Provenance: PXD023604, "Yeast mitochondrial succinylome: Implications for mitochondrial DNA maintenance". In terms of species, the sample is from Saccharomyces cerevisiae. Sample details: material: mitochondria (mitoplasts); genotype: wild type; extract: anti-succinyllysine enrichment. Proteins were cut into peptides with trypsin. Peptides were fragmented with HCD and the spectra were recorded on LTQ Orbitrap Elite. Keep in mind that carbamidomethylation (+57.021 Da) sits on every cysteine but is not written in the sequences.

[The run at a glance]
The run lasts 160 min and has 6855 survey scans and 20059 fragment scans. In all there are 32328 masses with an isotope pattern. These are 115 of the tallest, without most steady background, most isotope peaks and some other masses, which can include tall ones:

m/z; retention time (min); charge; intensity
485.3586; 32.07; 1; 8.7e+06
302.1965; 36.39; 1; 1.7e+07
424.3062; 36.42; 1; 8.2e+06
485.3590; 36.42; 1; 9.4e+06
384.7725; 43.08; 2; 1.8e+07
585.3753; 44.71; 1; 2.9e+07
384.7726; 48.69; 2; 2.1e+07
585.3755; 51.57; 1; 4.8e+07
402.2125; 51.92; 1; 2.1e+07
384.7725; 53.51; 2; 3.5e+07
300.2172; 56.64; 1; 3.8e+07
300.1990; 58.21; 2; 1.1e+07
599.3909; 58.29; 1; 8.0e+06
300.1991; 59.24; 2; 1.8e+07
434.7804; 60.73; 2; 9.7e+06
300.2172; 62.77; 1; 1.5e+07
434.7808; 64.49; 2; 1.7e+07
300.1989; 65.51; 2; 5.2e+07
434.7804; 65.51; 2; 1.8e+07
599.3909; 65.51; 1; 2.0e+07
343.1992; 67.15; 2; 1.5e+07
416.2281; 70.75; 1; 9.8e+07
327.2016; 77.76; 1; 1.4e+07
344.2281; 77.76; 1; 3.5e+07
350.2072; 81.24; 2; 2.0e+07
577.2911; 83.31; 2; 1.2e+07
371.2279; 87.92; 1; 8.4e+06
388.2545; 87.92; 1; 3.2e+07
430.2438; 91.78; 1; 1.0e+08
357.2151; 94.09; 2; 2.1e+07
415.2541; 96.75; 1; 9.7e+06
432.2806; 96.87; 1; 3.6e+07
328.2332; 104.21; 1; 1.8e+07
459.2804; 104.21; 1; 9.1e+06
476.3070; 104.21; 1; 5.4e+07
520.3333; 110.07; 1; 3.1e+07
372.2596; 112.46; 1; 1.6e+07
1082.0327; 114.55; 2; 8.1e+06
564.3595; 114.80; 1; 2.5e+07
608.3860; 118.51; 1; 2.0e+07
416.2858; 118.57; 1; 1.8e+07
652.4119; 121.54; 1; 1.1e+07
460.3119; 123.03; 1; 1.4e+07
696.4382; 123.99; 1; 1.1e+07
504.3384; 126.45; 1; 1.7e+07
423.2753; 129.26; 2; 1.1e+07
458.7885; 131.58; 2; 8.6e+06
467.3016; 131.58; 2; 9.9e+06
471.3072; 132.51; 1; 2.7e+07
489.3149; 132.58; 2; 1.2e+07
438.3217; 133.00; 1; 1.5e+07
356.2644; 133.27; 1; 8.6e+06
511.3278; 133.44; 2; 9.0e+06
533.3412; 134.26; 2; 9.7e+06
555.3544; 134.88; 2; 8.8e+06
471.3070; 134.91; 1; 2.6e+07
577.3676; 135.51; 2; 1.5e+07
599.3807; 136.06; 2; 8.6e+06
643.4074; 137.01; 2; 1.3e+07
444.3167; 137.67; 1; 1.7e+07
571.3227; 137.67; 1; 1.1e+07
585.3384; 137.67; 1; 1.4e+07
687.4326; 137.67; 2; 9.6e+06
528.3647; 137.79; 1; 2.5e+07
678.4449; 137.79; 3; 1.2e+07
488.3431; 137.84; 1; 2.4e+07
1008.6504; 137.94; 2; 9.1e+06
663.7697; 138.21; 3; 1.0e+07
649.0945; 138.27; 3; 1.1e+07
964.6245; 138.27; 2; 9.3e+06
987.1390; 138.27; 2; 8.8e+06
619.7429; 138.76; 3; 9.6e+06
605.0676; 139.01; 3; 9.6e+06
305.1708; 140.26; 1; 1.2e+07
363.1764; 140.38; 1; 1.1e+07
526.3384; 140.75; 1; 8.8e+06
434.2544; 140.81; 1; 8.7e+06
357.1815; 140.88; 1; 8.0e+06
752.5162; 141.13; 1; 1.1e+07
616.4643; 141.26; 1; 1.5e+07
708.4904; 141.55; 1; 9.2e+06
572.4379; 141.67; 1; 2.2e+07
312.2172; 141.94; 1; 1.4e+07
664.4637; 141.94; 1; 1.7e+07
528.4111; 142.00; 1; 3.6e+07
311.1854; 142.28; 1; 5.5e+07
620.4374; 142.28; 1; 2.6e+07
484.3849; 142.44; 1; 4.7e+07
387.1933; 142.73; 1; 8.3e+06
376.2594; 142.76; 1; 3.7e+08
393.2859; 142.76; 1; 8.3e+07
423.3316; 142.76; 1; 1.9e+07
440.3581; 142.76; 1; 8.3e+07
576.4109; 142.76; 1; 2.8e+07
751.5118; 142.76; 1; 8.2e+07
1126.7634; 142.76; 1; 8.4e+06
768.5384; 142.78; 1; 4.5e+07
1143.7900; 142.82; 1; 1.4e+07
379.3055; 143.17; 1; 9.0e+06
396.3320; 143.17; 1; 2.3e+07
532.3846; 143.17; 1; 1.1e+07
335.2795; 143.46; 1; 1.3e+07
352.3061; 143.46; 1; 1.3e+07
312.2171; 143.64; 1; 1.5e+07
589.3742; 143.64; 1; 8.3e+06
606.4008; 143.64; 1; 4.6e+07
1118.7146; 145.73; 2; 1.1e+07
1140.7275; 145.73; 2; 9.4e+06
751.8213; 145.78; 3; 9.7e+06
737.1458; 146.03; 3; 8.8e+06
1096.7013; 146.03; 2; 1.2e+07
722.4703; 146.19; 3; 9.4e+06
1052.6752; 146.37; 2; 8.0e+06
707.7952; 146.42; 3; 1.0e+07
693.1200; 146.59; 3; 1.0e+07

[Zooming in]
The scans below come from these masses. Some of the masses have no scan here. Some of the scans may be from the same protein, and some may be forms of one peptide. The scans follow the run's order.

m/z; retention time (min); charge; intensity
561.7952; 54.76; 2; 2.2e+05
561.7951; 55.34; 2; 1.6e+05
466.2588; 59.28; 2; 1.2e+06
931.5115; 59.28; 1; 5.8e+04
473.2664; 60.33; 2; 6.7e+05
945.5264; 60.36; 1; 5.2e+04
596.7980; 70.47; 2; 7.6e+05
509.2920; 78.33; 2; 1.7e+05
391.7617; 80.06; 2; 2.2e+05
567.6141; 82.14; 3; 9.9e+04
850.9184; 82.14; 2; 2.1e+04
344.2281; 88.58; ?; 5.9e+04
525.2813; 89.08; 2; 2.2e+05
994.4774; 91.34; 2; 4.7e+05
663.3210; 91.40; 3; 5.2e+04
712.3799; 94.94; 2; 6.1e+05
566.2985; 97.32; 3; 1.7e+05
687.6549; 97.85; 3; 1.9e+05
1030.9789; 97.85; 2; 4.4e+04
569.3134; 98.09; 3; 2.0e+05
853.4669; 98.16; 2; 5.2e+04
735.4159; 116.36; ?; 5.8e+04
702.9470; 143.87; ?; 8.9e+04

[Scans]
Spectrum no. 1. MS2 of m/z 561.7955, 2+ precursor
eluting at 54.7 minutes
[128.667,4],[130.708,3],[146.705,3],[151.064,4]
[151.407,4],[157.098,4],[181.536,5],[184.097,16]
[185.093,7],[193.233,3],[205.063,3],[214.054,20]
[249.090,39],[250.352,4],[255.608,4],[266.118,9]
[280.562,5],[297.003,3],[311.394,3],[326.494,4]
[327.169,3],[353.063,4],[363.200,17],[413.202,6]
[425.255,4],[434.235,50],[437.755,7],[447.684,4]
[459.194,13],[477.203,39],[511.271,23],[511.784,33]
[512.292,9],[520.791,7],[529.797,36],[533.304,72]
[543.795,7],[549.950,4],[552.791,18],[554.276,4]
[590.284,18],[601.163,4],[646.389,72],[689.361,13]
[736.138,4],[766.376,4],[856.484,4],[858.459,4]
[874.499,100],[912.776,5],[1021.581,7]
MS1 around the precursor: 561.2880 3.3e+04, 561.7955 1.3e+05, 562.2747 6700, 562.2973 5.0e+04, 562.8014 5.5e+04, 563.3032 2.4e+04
Ranking:
1. TM(ox)K(succ)IVASTR: very strong
Peaks accounted for:
  874.499 y7
  646.389 y6
  533.304 y5
  434.235 y4
  477.203 b3
  249.090 b2
  529.797 precursor-CH4SO++
  511.271 y8++
  590.284 b4
  552.791 precursor-H2O++
  363.200 y3
  689.361 b5
  459.194 b3-H2O
  185.093 b2-CH4SO
  437.755 y7++
  413.202 b3-CH4SO
  856.484 y7-H2O

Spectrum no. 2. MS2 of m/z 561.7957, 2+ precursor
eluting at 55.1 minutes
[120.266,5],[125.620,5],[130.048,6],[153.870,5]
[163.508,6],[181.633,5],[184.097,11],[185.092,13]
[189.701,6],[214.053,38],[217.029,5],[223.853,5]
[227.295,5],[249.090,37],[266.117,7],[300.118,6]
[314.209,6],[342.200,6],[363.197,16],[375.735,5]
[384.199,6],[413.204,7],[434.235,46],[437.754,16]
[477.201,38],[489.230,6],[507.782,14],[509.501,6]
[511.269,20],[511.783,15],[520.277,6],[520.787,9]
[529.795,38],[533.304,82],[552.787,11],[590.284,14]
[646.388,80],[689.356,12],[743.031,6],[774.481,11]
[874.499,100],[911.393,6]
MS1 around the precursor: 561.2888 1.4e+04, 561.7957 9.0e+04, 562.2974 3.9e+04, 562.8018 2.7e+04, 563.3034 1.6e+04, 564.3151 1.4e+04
The same precursor as scan 1 and at about the same time. Recurring here: scan 1's b5, y3, y4, y5, y6, y7, y7++ and y8++.
Ranking:
1. TM(ox)K(succ)IVASTR: very strong
Peaks accounted for:
  874.499 y7
  533.304 y5
  646.388 y6
  434.235 y4
  477.201 b3
  529.795 precursor-CH4SO++
  249.090 b2
  511.269 y8++
  363.197 y3
  437.754 y7++
  590.284 b4
  185.092 b2-CH4SO
  689.356 b5
  552.787 precursor-H2O++
  413.204 b3-CH4SO
  342.200 internal-K(succ)I
  314.209 internal-K(succ)I-CO

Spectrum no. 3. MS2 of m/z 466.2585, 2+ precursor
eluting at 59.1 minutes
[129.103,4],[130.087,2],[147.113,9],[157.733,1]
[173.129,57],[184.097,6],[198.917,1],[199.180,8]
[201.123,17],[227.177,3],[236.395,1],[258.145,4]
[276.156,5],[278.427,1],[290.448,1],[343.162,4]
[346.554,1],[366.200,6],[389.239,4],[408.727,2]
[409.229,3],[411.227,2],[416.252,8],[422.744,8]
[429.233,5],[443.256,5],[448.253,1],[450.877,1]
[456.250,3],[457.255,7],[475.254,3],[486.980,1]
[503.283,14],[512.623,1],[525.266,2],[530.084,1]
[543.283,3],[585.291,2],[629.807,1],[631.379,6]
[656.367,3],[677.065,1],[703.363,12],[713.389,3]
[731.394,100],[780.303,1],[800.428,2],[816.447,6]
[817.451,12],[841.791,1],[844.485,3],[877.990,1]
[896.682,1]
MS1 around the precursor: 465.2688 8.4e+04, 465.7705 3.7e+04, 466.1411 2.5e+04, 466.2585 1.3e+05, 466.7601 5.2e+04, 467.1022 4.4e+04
Ranking:
1. SIK(succ)NIEK: very strong
Peaks accounted for:
  731.394 y5
  173.129 a2
  201.123 b2
  503.283 y4
  147.113 y1
  422.744 y6++
  457.255 precursor-H2O++
  366.200 y5++
  276.156 y2
  429.233 b3
  389.239 y3
  258.145 y2-H2O
  129.103 y1-H2O
  343.162 internal-K(succ)N
  713.389 y5-H2O
  543.283 b4
  844.485 y6
  656.367 b5
  130.087 y1-NH3
  585.291 internal-K(succ)NIE
  411.227 b3-H2O
  525.266 b4-H2O

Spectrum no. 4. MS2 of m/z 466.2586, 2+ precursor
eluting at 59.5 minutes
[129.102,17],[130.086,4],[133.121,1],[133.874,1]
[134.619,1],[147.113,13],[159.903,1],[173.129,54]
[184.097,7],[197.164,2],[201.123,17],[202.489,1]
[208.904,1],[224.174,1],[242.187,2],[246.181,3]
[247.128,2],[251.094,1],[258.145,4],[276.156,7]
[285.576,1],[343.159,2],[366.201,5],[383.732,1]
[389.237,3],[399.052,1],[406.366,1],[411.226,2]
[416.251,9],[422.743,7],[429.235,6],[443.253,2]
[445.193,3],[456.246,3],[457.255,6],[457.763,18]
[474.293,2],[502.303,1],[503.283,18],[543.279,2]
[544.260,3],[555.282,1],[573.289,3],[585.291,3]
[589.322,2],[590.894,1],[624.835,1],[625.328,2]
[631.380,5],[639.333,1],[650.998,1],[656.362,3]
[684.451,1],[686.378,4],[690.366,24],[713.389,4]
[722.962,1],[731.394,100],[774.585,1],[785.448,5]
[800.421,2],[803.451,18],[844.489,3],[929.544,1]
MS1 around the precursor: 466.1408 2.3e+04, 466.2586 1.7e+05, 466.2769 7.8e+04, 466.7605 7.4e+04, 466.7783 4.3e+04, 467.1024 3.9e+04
The same precursor as scan 3 and at about the same time. The peaks in common include scan 3's b5, y1, y2, y3, y4, y5, y5++ and y6++.
Ranking:
1. SIK(succ)NIEK: very strong
Peaks accounted for:
  731.394 y5
  173.129 a2
  503.283 y4
  201.123 b2
  129.102 y1-H2O
  147.113 y1
  422.743 y6++
  276.156 y2
  429.235 b3
  457.255 precursor-H2O++
  366.201 y5++
  258.145 y2-H2O
  130.086 y1-NH3
  713.389 y5-H2O
  656.362 b5
  389.237 y3
  456.246 internal-IK(succ)N
  585.291 internal-K(succ)NIE
  411.226 b3-H2O
  343.159 internal-K(succ)N
  543.279 b4
  639.333 b5-NH3

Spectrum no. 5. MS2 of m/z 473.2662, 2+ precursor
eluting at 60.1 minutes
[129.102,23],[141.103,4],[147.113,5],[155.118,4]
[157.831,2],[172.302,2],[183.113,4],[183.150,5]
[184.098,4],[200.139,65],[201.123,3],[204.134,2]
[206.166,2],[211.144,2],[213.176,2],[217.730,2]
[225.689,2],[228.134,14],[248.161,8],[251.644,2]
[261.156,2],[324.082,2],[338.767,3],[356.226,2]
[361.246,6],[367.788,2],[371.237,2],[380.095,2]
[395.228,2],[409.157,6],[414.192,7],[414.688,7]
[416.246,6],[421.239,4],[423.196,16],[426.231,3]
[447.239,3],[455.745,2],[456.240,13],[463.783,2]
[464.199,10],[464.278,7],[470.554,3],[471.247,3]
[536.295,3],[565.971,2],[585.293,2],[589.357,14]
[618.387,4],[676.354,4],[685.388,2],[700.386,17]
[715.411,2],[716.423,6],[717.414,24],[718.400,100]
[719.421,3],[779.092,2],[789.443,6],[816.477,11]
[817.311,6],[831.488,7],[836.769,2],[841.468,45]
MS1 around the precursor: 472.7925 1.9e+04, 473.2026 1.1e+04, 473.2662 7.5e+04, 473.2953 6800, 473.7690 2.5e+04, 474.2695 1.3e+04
Ranking:
1. NIEK(succ)ITK: very strong
Peaks accounted for:
  718.400 y5
  200.139 a2
  129.102 y1-H2O
  700.386 y5-H2O
  589.357 y4
  228.134 b2
  248.161 y2
  831.488 y6
  416.246 y6++
  361.246 y3
  147.113 y1
  471.247 internal-IEK(succ)
  585.293 b4

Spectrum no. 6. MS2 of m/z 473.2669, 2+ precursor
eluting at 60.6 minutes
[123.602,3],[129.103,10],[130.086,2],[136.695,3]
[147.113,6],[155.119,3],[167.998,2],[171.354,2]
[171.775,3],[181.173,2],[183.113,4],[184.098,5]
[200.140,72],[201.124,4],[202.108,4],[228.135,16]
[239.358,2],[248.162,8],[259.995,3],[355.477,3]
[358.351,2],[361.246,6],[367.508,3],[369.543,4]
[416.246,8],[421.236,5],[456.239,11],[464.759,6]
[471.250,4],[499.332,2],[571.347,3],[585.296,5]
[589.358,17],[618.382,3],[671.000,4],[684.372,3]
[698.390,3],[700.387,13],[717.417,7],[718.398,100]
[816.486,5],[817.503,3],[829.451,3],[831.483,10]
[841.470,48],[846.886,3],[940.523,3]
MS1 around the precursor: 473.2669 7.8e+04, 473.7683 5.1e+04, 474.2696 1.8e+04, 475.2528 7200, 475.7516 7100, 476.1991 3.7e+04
Same precursor as scan 5. The peaks in common include that scan's b4, y1, y2, y3, y4, y5, y6 and y6++.
Ranking:
1. NIEK(succ)ITK: very strong
Peaks accounted for:
  718.398 y5
  200.140 a2
  589.358 y4
  228.135 b2
  700.387 y5-H2O
  129.103 y1-H2O
  831.483 y6
  416.246 y6++
  248.162 y2
  361.246 y3
  147.113 y1
  464.759 precursor-NH3++
  585.296 b4
  571.347 y4-H2O
  130.086 y1-NH3

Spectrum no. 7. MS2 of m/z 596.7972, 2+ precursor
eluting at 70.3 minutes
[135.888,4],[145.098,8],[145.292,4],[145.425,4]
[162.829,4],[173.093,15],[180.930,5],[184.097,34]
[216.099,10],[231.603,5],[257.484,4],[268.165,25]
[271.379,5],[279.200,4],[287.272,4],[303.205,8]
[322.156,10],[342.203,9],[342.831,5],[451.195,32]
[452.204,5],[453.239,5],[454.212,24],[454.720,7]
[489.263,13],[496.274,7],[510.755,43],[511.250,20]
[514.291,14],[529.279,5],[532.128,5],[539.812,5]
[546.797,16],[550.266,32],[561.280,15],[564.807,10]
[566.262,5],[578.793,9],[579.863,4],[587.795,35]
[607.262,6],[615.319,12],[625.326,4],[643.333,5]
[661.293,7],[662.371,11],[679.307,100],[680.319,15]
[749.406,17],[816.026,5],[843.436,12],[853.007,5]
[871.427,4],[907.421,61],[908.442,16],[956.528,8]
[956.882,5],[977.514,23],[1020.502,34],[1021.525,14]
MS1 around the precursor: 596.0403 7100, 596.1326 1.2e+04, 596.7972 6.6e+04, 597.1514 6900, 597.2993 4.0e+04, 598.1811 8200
Ranking:
1. ATLK(succ)EVEM(ox)R: strong
Peaks accounted for:
  679.307 y5
  907.421 y6
  510.755 y7++
  587.795 precursor-H2O++
  1020.502 y7
  451.195 y3
  550.266 y4
  268.165 b3-H2O
  454.212 y6++
  561.280 y8++
  173.093 b2
  514.291 b4
  322.156 y2
  342.203 internal-LK(succ)
  145.098 a2
  496.274 b4-H2O
  661.293 y5-H2O
  529.279 y8-CH4SO++
  643.333 b5
  871.427 b7
  625.326 b5-H2O

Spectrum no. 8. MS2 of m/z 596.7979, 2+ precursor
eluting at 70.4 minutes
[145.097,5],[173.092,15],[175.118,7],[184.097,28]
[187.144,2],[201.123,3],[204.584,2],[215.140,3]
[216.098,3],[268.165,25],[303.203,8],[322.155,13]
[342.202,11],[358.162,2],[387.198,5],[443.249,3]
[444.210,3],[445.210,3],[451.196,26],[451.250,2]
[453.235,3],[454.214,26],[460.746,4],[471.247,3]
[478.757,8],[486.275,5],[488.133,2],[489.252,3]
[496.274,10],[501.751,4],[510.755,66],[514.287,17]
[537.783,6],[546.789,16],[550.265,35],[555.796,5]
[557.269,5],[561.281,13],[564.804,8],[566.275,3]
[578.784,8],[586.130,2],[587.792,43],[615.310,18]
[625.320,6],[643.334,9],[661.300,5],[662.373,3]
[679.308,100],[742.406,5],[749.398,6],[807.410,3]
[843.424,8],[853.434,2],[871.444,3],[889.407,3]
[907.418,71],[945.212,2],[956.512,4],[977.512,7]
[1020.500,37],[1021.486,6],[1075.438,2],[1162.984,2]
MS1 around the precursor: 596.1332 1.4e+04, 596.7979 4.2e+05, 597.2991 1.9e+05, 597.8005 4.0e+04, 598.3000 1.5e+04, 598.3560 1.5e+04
The same precursor as scan 7 and at about the same time. Recurring here: scan 7's y3, y4, y5, y6, y6++, y7, y7++ and y8++.
Ranking:
1. ATLK(succ)EVEM(ox)R: strong
Peaks accounted for:
  679.308 y5
  907.418 y6
  510.755 y7++
  587.792 precursor-H2O++
  1020.500 y7
  550.265 y4
  451.196 y3
  454.214 y6++
  268.165 b3-H2O
  615.310 y5-CH4SO
  514.287 b4
  173.092 b2
  561.281 y8++
  322.155 y2
  342.202 internal-LK(succ)
  496.274 b4-H2O
  643.334 b5
  843.424 y6-CH4SO
  478.757 y7-CH4SO++
  175.118 y1
  625.320 b5-H2O
  661.300 y5-H2O
  145.097 a2
  387.198 y3-CH4SO
  501.751 y7-H2O++
  471.247 internal-LK(succ)E
  871.444 b7
  443.249 internal-TLK(succ)
  445.210 y6-H2O++
  453.235 internal-LK(succ)E-H2O
  215.140 internal-TL
  889.407 y6-H2O
  187.144 internal-TL-CO
  358.162 internal-K(succ)E
  853.434 b7-H2O

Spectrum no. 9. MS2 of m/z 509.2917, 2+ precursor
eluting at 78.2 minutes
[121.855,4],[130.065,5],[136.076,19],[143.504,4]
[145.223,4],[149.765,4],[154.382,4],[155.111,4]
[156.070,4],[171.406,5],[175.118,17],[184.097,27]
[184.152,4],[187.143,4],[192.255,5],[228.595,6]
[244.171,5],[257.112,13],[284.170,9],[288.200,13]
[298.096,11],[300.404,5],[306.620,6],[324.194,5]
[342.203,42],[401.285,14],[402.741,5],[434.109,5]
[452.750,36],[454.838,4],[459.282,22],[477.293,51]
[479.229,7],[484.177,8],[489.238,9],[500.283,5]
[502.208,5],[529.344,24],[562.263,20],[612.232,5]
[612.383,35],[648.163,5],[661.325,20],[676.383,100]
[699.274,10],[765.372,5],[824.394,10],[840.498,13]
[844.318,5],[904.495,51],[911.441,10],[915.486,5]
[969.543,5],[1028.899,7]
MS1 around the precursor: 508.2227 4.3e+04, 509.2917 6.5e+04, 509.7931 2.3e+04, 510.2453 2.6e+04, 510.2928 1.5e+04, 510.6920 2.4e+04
Ranking:
1. IK(succ)M(ox)QLLR: very strong
Peaks accounted for:
  676.383 y5
  477.293 precursor-CH4SO++
  904.495 y6
  342.203 b2
  452.750 y6++
  612.383 y5-CH4SO
  529.344 y4
  175.118 y1
  401.285 y3
  288.200 y2
  840.498 y6-CH4SO
  489.238 b3
  500.283 precursor-H2O++
  324.194 b2-H2O

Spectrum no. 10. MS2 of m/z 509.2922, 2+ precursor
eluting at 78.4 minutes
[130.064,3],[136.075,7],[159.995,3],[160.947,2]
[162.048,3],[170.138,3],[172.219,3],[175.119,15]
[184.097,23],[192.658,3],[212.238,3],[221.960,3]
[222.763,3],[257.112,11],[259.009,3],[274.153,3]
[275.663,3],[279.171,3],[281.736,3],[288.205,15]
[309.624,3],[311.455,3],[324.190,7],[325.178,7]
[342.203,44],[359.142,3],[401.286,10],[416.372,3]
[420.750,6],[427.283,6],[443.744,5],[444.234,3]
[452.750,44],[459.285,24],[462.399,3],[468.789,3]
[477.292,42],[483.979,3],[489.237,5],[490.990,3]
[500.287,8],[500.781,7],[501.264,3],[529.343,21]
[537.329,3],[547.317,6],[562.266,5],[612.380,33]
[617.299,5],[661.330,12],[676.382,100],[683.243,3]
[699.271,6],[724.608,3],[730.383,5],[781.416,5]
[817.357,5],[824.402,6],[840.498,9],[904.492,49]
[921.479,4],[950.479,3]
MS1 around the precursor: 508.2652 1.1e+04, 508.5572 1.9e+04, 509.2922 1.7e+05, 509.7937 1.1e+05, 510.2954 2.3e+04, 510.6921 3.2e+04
Same precursor as scan 9 and at about the same time. The peaks in common include scan 9's b3, y1, y2, y3, y4, y5, y6 and y6++.
Ranking:
1. IK(succ)M(ox)QLLR: very strong
Peaks accounted for:
  676.382 y5
  904.492 y6
  452.750 y6++
  342.203 b2
  477.292 precursor-CH4SO++
  612.380 y5-CH4SO
  529.343 y4
  175.119 y1
  288.205 y2
  401.286 y3
  840.498 y6-CH4SO
  500.287 precursor-H2O++
  500.781 precursor-NH3++
  324.190 b2-H2O
  325.178 b2-NH3
  420.750 y6-CH4SO++
  730.383 b5
  617.299 b4
  489.237 b3
  444.234 y6-NH3++

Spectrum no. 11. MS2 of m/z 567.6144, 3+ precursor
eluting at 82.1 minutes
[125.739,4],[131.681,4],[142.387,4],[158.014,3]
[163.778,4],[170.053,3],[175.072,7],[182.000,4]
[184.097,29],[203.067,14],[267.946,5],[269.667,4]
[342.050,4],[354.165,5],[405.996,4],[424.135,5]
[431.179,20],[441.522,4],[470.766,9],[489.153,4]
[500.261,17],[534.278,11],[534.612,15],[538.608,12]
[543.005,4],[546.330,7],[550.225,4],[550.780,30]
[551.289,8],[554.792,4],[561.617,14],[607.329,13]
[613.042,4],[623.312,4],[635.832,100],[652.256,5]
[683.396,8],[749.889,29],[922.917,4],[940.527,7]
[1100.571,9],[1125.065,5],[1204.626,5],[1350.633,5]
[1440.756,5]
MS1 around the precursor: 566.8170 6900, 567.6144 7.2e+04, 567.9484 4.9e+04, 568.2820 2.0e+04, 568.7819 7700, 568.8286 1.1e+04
Ranking:
1. SDK(succ)GLCGSIHSQLAK: strong
Peaks accounted for:
  635.832 y12++
  550.780 y10++
  749.889 y13++
  431.179 b3
  500.261 y13+++
  561.617 precursor-H2O+++
  203.067 b2
  607.329 y11++
  538.608 y14+++
  470.766 y9++
  1100.571 y10
  683.396 y6
  546.330 y5
  940.527 y9
  175.072 a2

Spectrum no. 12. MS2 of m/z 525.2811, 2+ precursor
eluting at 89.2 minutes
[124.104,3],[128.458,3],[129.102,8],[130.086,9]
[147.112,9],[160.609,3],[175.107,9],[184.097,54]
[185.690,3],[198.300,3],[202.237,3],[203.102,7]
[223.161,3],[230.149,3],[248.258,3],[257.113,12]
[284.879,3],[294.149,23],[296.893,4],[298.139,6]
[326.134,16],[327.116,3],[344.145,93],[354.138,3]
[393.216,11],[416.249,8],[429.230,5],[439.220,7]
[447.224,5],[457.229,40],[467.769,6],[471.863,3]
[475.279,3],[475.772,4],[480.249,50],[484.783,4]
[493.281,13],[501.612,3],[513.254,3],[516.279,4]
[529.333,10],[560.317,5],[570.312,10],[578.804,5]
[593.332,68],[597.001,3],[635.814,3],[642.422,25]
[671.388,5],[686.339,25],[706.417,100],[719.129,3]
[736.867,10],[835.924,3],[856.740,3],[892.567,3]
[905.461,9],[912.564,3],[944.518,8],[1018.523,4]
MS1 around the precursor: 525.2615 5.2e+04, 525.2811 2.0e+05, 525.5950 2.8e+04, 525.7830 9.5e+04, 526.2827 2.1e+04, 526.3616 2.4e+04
Ranking:
1. DK(succ)LLSVM(ox)K: strong
Peaks accounted for:
  706.417 y6
  344.145 b2
  593.332 y5
  480.249 y4
  457.229 b3
  642.422 y6-CH4SO
  294.149 y2
  326.134 b2-H2O
  493.281 precursor-CH4SO++
  393.216 y3
  529.333 y5-CH4SO
  570.312 b4
  147.112 y1
  130.086 y1-NH3
  416.249 y4-CH4SO
  129.102 y1-H2O
  439.220 b3-H2O
  467.769 y7++
  447.224 internal-LSVM(ox)
  429.230 a3
  516.279 precursor-H2O++
  327.116 b2-NH3
  230.149 y2-CH4SO

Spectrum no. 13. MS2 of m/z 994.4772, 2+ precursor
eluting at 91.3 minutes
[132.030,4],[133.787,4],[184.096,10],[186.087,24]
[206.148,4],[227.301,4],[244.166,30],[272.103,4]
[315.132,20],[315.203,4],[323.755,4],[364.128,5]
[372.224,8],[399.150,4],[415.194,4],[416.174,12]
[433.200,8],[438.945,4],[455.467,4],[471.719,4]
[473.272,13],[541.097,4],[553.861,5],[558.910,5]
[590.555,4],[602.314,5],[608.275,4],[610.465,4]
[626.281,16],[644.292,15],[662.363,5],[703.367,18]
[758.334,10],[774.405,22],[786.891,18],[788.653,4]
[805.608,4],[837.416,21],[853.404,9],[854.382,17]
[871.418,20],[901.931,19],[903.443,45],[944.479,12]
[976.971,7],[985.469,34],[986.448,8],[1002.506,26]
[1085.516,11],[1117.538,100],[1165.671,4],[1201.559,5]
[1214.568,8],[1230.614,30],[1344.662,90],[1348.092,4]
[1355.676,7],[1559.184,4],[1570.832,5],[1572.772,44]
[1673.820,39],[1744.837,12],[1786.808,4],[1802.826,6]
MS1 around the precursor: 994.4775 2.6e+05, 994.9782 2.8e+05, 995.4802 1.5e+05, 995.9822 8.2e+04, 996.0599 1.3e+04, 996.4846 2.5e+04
Ranking:
1. NAETK(succ)NLDVEATETGAPK: very strong
Peaks accounted for:
  1117.538 y11
  1344.662 y13
  903.443 y9
  1572.772 y14
  1673.820 y15
  985.469 precursor-H2O++
  1230.614 y12
  244.166 y2
  1002.506 y10
  186.087 b2
  774.405 y8
  837.416 y15++
  315.132 b3
  871.418 b7
  901.931 y16++
  703.367 y7
  786.891 y14++
  854.382 b7-NH3
  626.281 b5-H2O
  644.292 b5
  473.272 y5
  416.174 b4
  1085.516 b9
  758.334 b6
  853.404 b7-H2O
  986.448 b8
  1214.568 b10
  372.224 y4
  602.314 y6
  315.203 y3
  399.150 b4-NH3

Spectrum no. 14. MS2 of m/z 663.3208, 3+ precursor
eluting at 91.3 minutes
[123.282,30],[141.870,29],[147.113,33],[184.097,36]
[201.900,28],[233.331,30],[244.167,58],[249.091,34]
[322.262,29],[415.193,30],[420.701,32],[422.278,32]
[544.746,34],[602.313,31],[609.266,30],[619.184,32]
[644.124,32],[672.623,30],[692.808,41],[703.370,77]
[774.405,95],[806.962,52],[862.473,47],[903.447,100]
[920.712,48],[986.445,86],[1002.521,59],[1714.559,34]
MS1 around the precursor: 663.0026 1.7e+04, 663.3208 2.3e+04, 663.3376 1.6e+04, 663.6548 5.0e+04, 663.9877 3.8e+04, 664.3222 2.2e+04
Same neutral mass as scan 13, in a different charge state and at about the same time. Shared peaks include scan 13's b8, y2, y6, y7, y8, y9 and y10.
Ranking:
1. NAETK(succ)NLDVEATETGAPK: strong
Peaks accounted for:
  903.447 y9
  774.405 y8
  986.445 b8
  703.370 y7
  1002.521 y10
  244.167 y2
  147.113 y1
  602.313 y6

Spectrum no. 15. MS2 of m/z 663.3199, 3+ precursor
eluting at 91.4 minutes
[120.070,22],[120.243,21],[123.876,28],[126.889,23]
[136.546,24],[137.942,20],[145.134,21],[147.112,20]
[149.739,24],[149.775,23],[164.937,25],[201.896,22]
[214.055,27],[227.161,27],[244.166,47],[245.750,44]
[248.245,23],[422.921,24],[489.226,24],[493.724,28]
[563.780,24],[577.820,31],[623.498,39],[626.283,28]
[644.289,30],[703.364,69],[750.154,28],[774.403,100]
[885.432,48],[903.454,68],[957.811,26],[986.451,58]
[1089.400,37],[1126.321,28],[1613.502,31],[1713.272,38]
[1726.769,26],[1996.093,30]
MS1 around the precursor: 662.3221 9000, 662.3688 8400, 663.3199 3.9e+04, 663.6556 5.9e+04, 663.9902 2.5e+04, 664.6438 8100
The same neutral mass as scan 13, in a different charge state and at about the same time. Recurring here: that scan's b5, b8, y2, y7, y8 and y9.
Ranking:
1. NAETK(succ)NLDVEATETGAPK: strong
Peaks accounted for:
  774.403 y8
  703.364 y7
  903.454 y9
  986.451 b8
  885.432 y9-H2O
  244.166 y2
  644.289 b5
  626.283 b5-H2O
  493.724 b8++
  1726.769 b16-H2O
  147.112 y1

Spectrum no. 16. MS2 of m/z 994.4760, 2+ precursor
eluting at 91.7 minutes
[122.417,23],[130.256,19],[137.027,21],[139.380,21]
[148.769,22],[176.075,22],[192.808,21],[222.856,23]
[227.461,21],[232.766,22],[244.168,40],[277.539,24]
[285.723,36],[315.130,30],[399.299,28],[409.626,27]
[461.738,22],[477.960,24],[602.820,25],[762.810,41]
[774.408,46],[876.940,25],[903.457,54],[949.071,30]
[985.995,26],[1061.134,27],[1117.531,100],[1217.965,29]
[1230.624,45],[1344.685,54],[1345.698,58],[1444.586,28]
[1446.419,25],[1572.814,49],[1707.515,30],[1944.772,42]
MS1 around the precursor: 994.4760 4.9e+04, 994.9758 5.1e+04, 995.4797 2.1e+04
The same neutral mass as scan 15, at another charge and at about the same time. Recurring here: scan 15's y2, y8 and y9.
Ranking:
1. NAETK(succ)NLDVEATETGAPK: strong
Peaks accounted for:
  1117.531 y11
  1345.698 y13 13C
  903.457 y9
  1344.685 y13
  1572.814 y14
  774.408 y8
  1230.624 y12
  244.168 y2
  315.130 b3

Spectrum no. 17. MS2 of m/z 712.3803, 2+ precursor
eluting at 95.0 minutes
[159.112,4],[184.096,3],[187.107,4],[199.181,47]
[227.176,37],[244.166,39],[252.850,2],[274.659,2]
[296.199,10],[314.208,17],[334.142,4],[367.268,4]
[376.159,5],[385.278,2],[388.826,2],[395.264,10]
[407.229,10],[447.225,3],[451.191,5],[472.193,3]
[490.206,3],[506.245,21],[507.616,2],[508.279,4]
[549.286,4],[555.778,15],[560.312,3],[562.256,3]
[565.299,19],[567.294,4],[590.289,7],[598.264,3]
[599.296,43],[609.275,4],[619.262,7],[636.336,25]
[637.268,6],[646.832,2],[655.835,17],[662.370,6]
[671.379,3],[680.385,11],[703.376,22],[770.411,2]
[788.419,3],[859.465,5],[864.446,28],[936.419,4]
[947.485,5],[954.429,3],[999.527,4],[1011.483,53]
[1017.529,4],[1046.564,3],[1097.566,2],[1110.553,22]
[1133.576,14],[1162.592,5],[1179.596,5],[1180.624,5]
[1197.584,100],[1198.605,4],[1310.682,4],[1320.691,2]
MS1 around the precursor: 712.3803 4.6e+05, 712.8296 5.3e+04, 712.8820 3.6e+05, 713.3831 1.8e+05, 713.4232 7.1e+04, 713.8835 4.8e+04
Ranking:
1. LLSVM(ox)K(succ)AGTYPK: very strong
Peaks accounted for:
  1197.584 y10
  1011.483 y8
  199.181 a2
  599.296 y10++
  244.166 y2
  227.176 b2
  864.446 y7
  636.336 y6
  703.376 precursor-H2O++
  1110.553 y9
  506.245 y8++
  565.299 y5
  314.208 b3
  655.835 y11++
  555.778 y9++
  680.385 precursor-CH4SO++
  395.264 b4-H2O
  407.229 y3
  296.199 b3-H2O
  590.289 y10-H2O++
  859.465 b7
  1162.592 b10-H2O
  947.485 y8-CH4SO
  334.142 internal-SVM(ox)
  999.527 b9-H2O
  159.112 internal-SV-CO
  187.107 internal-SV
  567.294 y10-CH4SO++
  508.279 y4
  1017.529 b9
  562.256 internal-SVM(ox)K(succ)
  788.419 b6
  560.312 b5
  447.225 internal-LSVM(ox)
  770.411 b6-H2O
  646.832 y11-H2O++

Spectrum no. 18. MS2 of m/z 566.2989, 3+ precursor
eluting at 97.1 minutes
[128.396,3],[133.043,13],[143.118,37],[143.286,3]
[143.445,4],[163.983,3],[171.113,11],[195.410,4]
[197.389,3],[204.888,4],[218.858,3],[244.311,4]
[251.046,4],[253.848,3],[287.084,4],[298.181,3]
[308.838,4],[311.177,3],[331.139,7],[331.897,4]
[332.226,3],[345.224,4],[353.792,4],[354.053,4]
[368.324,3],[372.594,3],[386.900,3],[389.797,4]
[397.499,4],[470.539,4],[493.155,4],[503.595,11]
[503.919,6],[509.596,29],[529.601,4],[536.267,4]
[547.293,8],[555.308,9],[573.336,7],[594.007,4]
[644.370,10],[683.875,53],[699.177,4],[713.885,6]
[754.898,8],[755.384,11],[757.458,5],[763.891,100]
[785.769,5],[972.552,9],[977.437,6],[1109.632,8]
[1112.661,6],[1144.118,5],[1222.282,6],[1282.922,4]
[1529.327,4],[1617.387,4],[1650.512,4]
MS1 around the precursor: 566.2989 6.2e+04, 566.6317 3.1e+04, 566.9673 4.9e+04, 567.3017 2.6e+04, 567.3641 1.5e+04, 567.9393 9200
Ranking:
1. GLCGSIHSQLAK(succ)AVR: very strong
Peaks accounted for:
  763.891 y13++
  683.875 y12++
  143.118 a2
  509.596 y13+++
  133.043 immonium C(cam)
  171.113 b2
  755.384 y13-NH3++
  644.370 y5
  555.308 y9++
  972.552 y8
  547.293 y14+++
  573.336 y4
  757.458 y6
  345.224 y3

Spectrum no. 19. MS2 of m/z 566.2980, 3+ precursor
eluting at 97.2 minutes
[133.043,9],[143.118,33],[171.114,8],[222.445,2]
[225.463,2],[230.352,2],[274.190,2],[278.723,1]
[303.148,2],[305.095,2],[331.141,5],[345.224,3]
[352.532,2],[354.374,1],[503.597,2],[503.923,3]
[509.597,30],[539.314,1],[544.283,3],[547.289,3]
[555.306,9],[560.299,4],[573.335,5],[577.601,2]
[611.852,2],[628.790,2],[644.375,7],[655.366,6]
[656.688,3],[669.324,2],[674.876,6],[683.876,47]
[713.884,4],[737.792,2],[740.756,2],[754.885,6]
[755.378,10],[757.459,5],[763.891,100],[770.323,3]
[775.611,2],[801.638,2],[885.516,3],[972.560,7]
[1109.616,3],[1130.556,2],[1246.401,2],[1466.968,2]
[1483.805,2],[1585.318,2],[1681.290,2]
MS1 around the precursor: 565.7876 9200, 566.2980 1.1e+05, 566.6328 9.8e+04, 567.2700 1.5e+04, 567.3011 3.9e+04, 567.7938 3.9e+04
Same precursor as scan 18 and at about the same time. Shared peaks include that scan's y5, y6, y8, y9++, y12++, y13++, y13+++ and y14+++.
Ranking:
1. GLCGSIHSQLAK(succ)AVR: very strong
Peaks accounted for:
  763.891 y13++
  683.876 y12++
  143.118 a2
  509.597 y13+++
  755.378 y13-NH3++
  133.043 immonium C(cam)
  555.306 y9++
  171.114 b2
  644.375 y5
  972.560 y8
  754.885 y13-H2O++
  674.876 y12-H2O++
  655.366 y11++
  757.459 y6
  331.141 b3
  573.335 y4
  560.299 precursor-H2O+++
  547.289 y14+++
  345.224 y3
  1109.616 y9
  885.516 y7
  305.095 internal-CGS
  611.852 y10++
  274.190 y2
  303.148 a3

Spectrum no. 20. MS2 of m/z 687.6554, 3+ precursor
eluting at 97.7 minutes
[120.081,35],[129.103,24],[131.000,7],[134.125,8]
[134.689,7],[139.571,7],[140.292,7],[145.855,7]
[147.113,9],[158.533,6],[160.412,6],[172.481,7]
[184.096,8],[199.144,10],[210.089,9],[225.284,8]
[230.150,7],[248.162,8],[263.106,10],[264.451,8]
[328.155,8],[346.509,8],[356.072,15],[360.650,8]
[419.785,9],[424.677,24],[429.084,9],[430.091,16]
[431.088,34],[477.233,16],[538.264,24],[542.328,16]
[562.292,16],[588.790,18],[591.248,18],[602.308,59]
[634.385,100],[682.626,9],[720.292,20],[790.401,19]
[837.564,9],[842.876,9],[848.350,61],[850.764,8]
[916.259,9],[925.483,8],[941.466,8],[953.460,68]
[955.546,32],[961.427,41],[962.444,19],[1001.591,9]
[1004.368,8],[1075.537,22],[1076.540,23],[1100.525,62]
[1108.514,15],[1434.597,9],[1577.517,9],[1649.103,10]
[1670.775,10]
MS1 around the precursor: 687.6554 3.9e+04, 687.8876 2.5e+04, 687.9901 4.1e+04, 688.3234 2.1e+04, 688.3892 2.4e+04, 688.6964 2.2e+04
Ranking:
1. KM(ox)DEAEQLFYK(succ)NAETK: very strong
Peaks accounted for:
  953.460 y7
  1100.525 y8
  848.350 b7
  961.427 b8
  120.081 immonium F
  424.677 b7++
  129.103 y1-H2O
  720.292 b6
  790.401 y6
  591.248 b5
  562.292 y5
  477.233 y7++
  1108.514 b9
  1670.775 y13
  147.113 y1
  842.876 b13++
  360.650 b6++
  248.162 y2
  230.150 y2-H2O

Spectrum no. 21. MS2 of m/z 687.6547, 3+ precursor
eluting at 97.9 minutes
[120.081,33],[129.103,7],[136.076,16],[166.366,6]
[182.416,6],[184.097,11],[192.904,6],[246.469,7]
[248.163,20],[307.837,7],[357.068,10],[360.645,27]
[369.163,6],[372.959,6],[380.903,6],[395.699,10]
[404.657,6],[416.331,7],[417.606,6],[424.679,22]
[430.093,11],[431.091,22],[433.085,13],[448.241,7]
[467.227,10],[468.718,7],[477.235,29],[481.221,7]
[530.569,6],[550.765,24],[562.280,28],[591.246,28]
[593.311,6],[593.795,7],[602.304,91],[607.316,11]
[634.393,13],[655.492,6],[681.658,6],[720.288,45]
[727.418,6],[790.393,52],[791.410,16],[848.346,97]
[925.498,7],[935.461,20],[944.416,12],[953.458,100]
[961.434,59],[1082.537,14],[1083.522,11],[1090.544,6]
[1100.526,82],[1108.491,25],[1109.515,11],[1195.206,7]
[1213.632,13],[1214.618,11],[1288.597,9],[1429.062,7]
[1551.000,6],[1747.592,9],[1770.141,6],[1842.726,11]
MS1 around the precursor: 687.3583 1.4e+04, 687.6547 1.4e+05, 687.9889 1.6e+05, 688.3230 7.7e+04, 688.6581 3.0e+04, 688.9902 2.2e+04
Same precursor as scan 20 and at about the same time. The peaks in common include scan 20's b8, b9, y2, y5, y6, y7, y7++ and y8.
Ranking:
1. KM(ox)DEAEQLFYK(succ)NAETK: very strong
Peaks accounted for:
  953.458 y7
  848.346 b7
  1100.526 y8
  961.434 b8
  790.393 y6
  720.288 b6
  120.081 immonium F
  477.235 y7++
  591.246 b5
  562.280 y5
  360.645 b6++
  1108.491 b9
  550.765 y8++
  424.679 b7++
  248.163 y2
  935.461 y7-H2O
  136.076 immonium Y
  1213.632 y9
  944.416 b8-NH3
  607.316 y9++
  395.699 y6++
  448.241 y4
  481.221 b8++
  129.103 y1-H2O
  468.718 y7-NH3++
  681.658 precursor-H2O+++

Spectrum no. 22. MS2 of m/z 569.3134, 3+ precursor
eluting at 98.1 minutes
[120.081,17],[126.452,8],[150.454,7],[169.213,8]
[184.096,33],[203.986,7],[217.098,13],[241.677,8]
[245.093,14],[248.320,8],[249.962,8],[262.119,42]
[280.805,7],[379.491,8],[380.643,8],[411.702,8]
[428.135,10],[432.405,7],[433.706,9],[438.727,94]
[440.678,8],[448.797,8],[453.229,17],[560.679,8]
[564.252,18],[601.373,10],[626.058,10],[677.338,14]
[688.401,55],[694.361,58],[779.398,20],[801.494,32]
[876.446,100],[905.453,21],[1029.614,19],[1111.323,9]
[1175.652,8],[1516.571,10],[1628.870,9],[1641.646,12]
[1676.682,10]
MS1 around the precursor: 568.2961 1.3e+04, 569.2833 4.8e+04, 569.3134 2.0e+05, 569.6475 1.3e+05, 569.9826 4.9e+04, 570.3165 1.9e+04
Ranking:
1. THPNNIK(succ)LSINGIGK: strong
Peaks accounted for:
  688.401 y7
  801.494 y8
  905.453 b7
  1029.614 y9
  564.252 b5
  453.229 b7++
  677.338 b6
  217.098 b4-NH3++
  601.373 y6

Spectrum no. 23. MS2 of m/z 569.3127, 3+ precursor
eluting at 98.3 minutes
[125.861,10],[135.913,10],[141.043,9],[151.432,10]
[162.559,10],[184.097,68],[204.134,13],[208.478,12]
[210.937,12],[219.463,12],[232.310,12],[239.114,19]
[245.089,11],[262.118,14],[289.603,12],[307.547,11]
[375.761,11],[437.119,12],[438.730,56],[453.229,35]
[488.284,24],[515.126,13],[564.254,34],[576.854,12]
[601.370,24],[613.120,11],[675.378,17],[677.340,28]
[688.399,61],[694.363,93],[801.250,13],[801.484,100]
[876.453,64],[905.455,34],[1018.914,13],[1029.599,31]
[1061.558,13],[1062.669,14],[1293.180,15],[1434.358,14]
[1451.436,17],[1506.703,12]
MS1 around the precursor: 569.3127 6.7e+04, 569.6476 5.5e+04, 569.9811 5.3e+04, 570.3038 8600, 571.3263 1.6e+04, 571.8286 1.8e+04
Same precursor as scan 22 and at about the same time. The peaks in common include scan 22's b5, b6, b7, b7++, y6, y7, y8 and y9.
Ranking:
1. THPNNIK(succ)LSINGIGK: very strong
Peaks accounted for:
  801.484 y8
  688.399 y7
  453.229 b7++
  905.455 b7
  564.254 b5
  1029.599 y9
  677.340 b6
  601.370 y6
  488.284 y5
  239.114 b2
  204.134 y2

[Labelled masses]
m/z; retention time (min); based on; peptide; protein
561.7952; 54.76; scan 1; TM(ox)K(succ)IVASTR; ATP3
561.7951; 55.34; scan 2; TM(ox)K(succ)IVASTR; ATP3
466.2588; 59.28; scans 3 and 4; SIK(succ)NIEK; ATP3
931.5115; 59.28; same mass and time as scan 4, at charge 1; SIK(succ)NIEK; ATP3
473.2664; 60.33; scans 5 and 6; NIEK(succ)ITK; ATP3
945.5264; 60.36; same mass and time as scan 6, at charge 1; NIEK(succ)ITK; ATP3
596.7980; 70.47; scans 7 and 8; ATLK(succ)EVEM(ox)R; ATP3
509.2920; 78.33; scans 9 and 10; IK(succ)M(ox)QLLR; ATP3
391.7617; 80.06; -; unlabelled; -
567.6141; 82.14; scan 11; SDK(succ)GLCGSIHSQLAK; ATP3
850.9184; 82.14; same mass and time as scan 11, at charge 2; SDK(succ)GLCGSIHSQLAK; ATP3
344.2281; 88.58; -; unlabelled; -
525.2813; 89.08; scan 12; DK(succ)LLSVM(ox)K; ATP3
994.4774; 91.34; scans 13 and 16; NAETK(succ)NLDVEATETGAPK; ATP3
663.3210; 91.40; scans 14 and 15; NAETK(succ)NLDVEATETGAPK; ATP3
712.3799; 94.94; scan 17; LLSVM(ox)K(succ)AGTYPK; ATP3
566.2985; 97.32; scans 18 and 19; GLCGSIHSQLAK(succ)AVR; ATP3
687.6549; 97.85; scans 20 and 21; KM(ox)DEAEQLFYK(succ)NAETK; ATP3
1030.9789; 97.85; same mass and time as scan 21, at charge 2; KM(ox)DEAEQLFYK(succ)NAETK; ATP3
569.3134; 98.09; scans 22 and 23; THPNNIK(succ)LSINGIGK; ATP3
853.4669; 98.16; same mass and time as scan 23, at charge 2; THPNNIK(succ)LSINGIGK; ATP3
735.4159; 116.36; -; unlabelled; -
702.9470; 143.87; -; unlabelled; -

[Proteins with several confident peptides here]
- Scans 1, 2, 3, 4, 5, 6, 7, 8, 9, 10, 11, 12, 13, 14, 15, 16, 17, 18, 19, 20, 21, 22 and 23: 12 peptides of ATP synthase subunit gamma, mitochondrial (ATP3, P38077). These scans cover residues 34-42, 45-63, 76-104, 112-129, 147-168 and 181-194 of its 311 residues.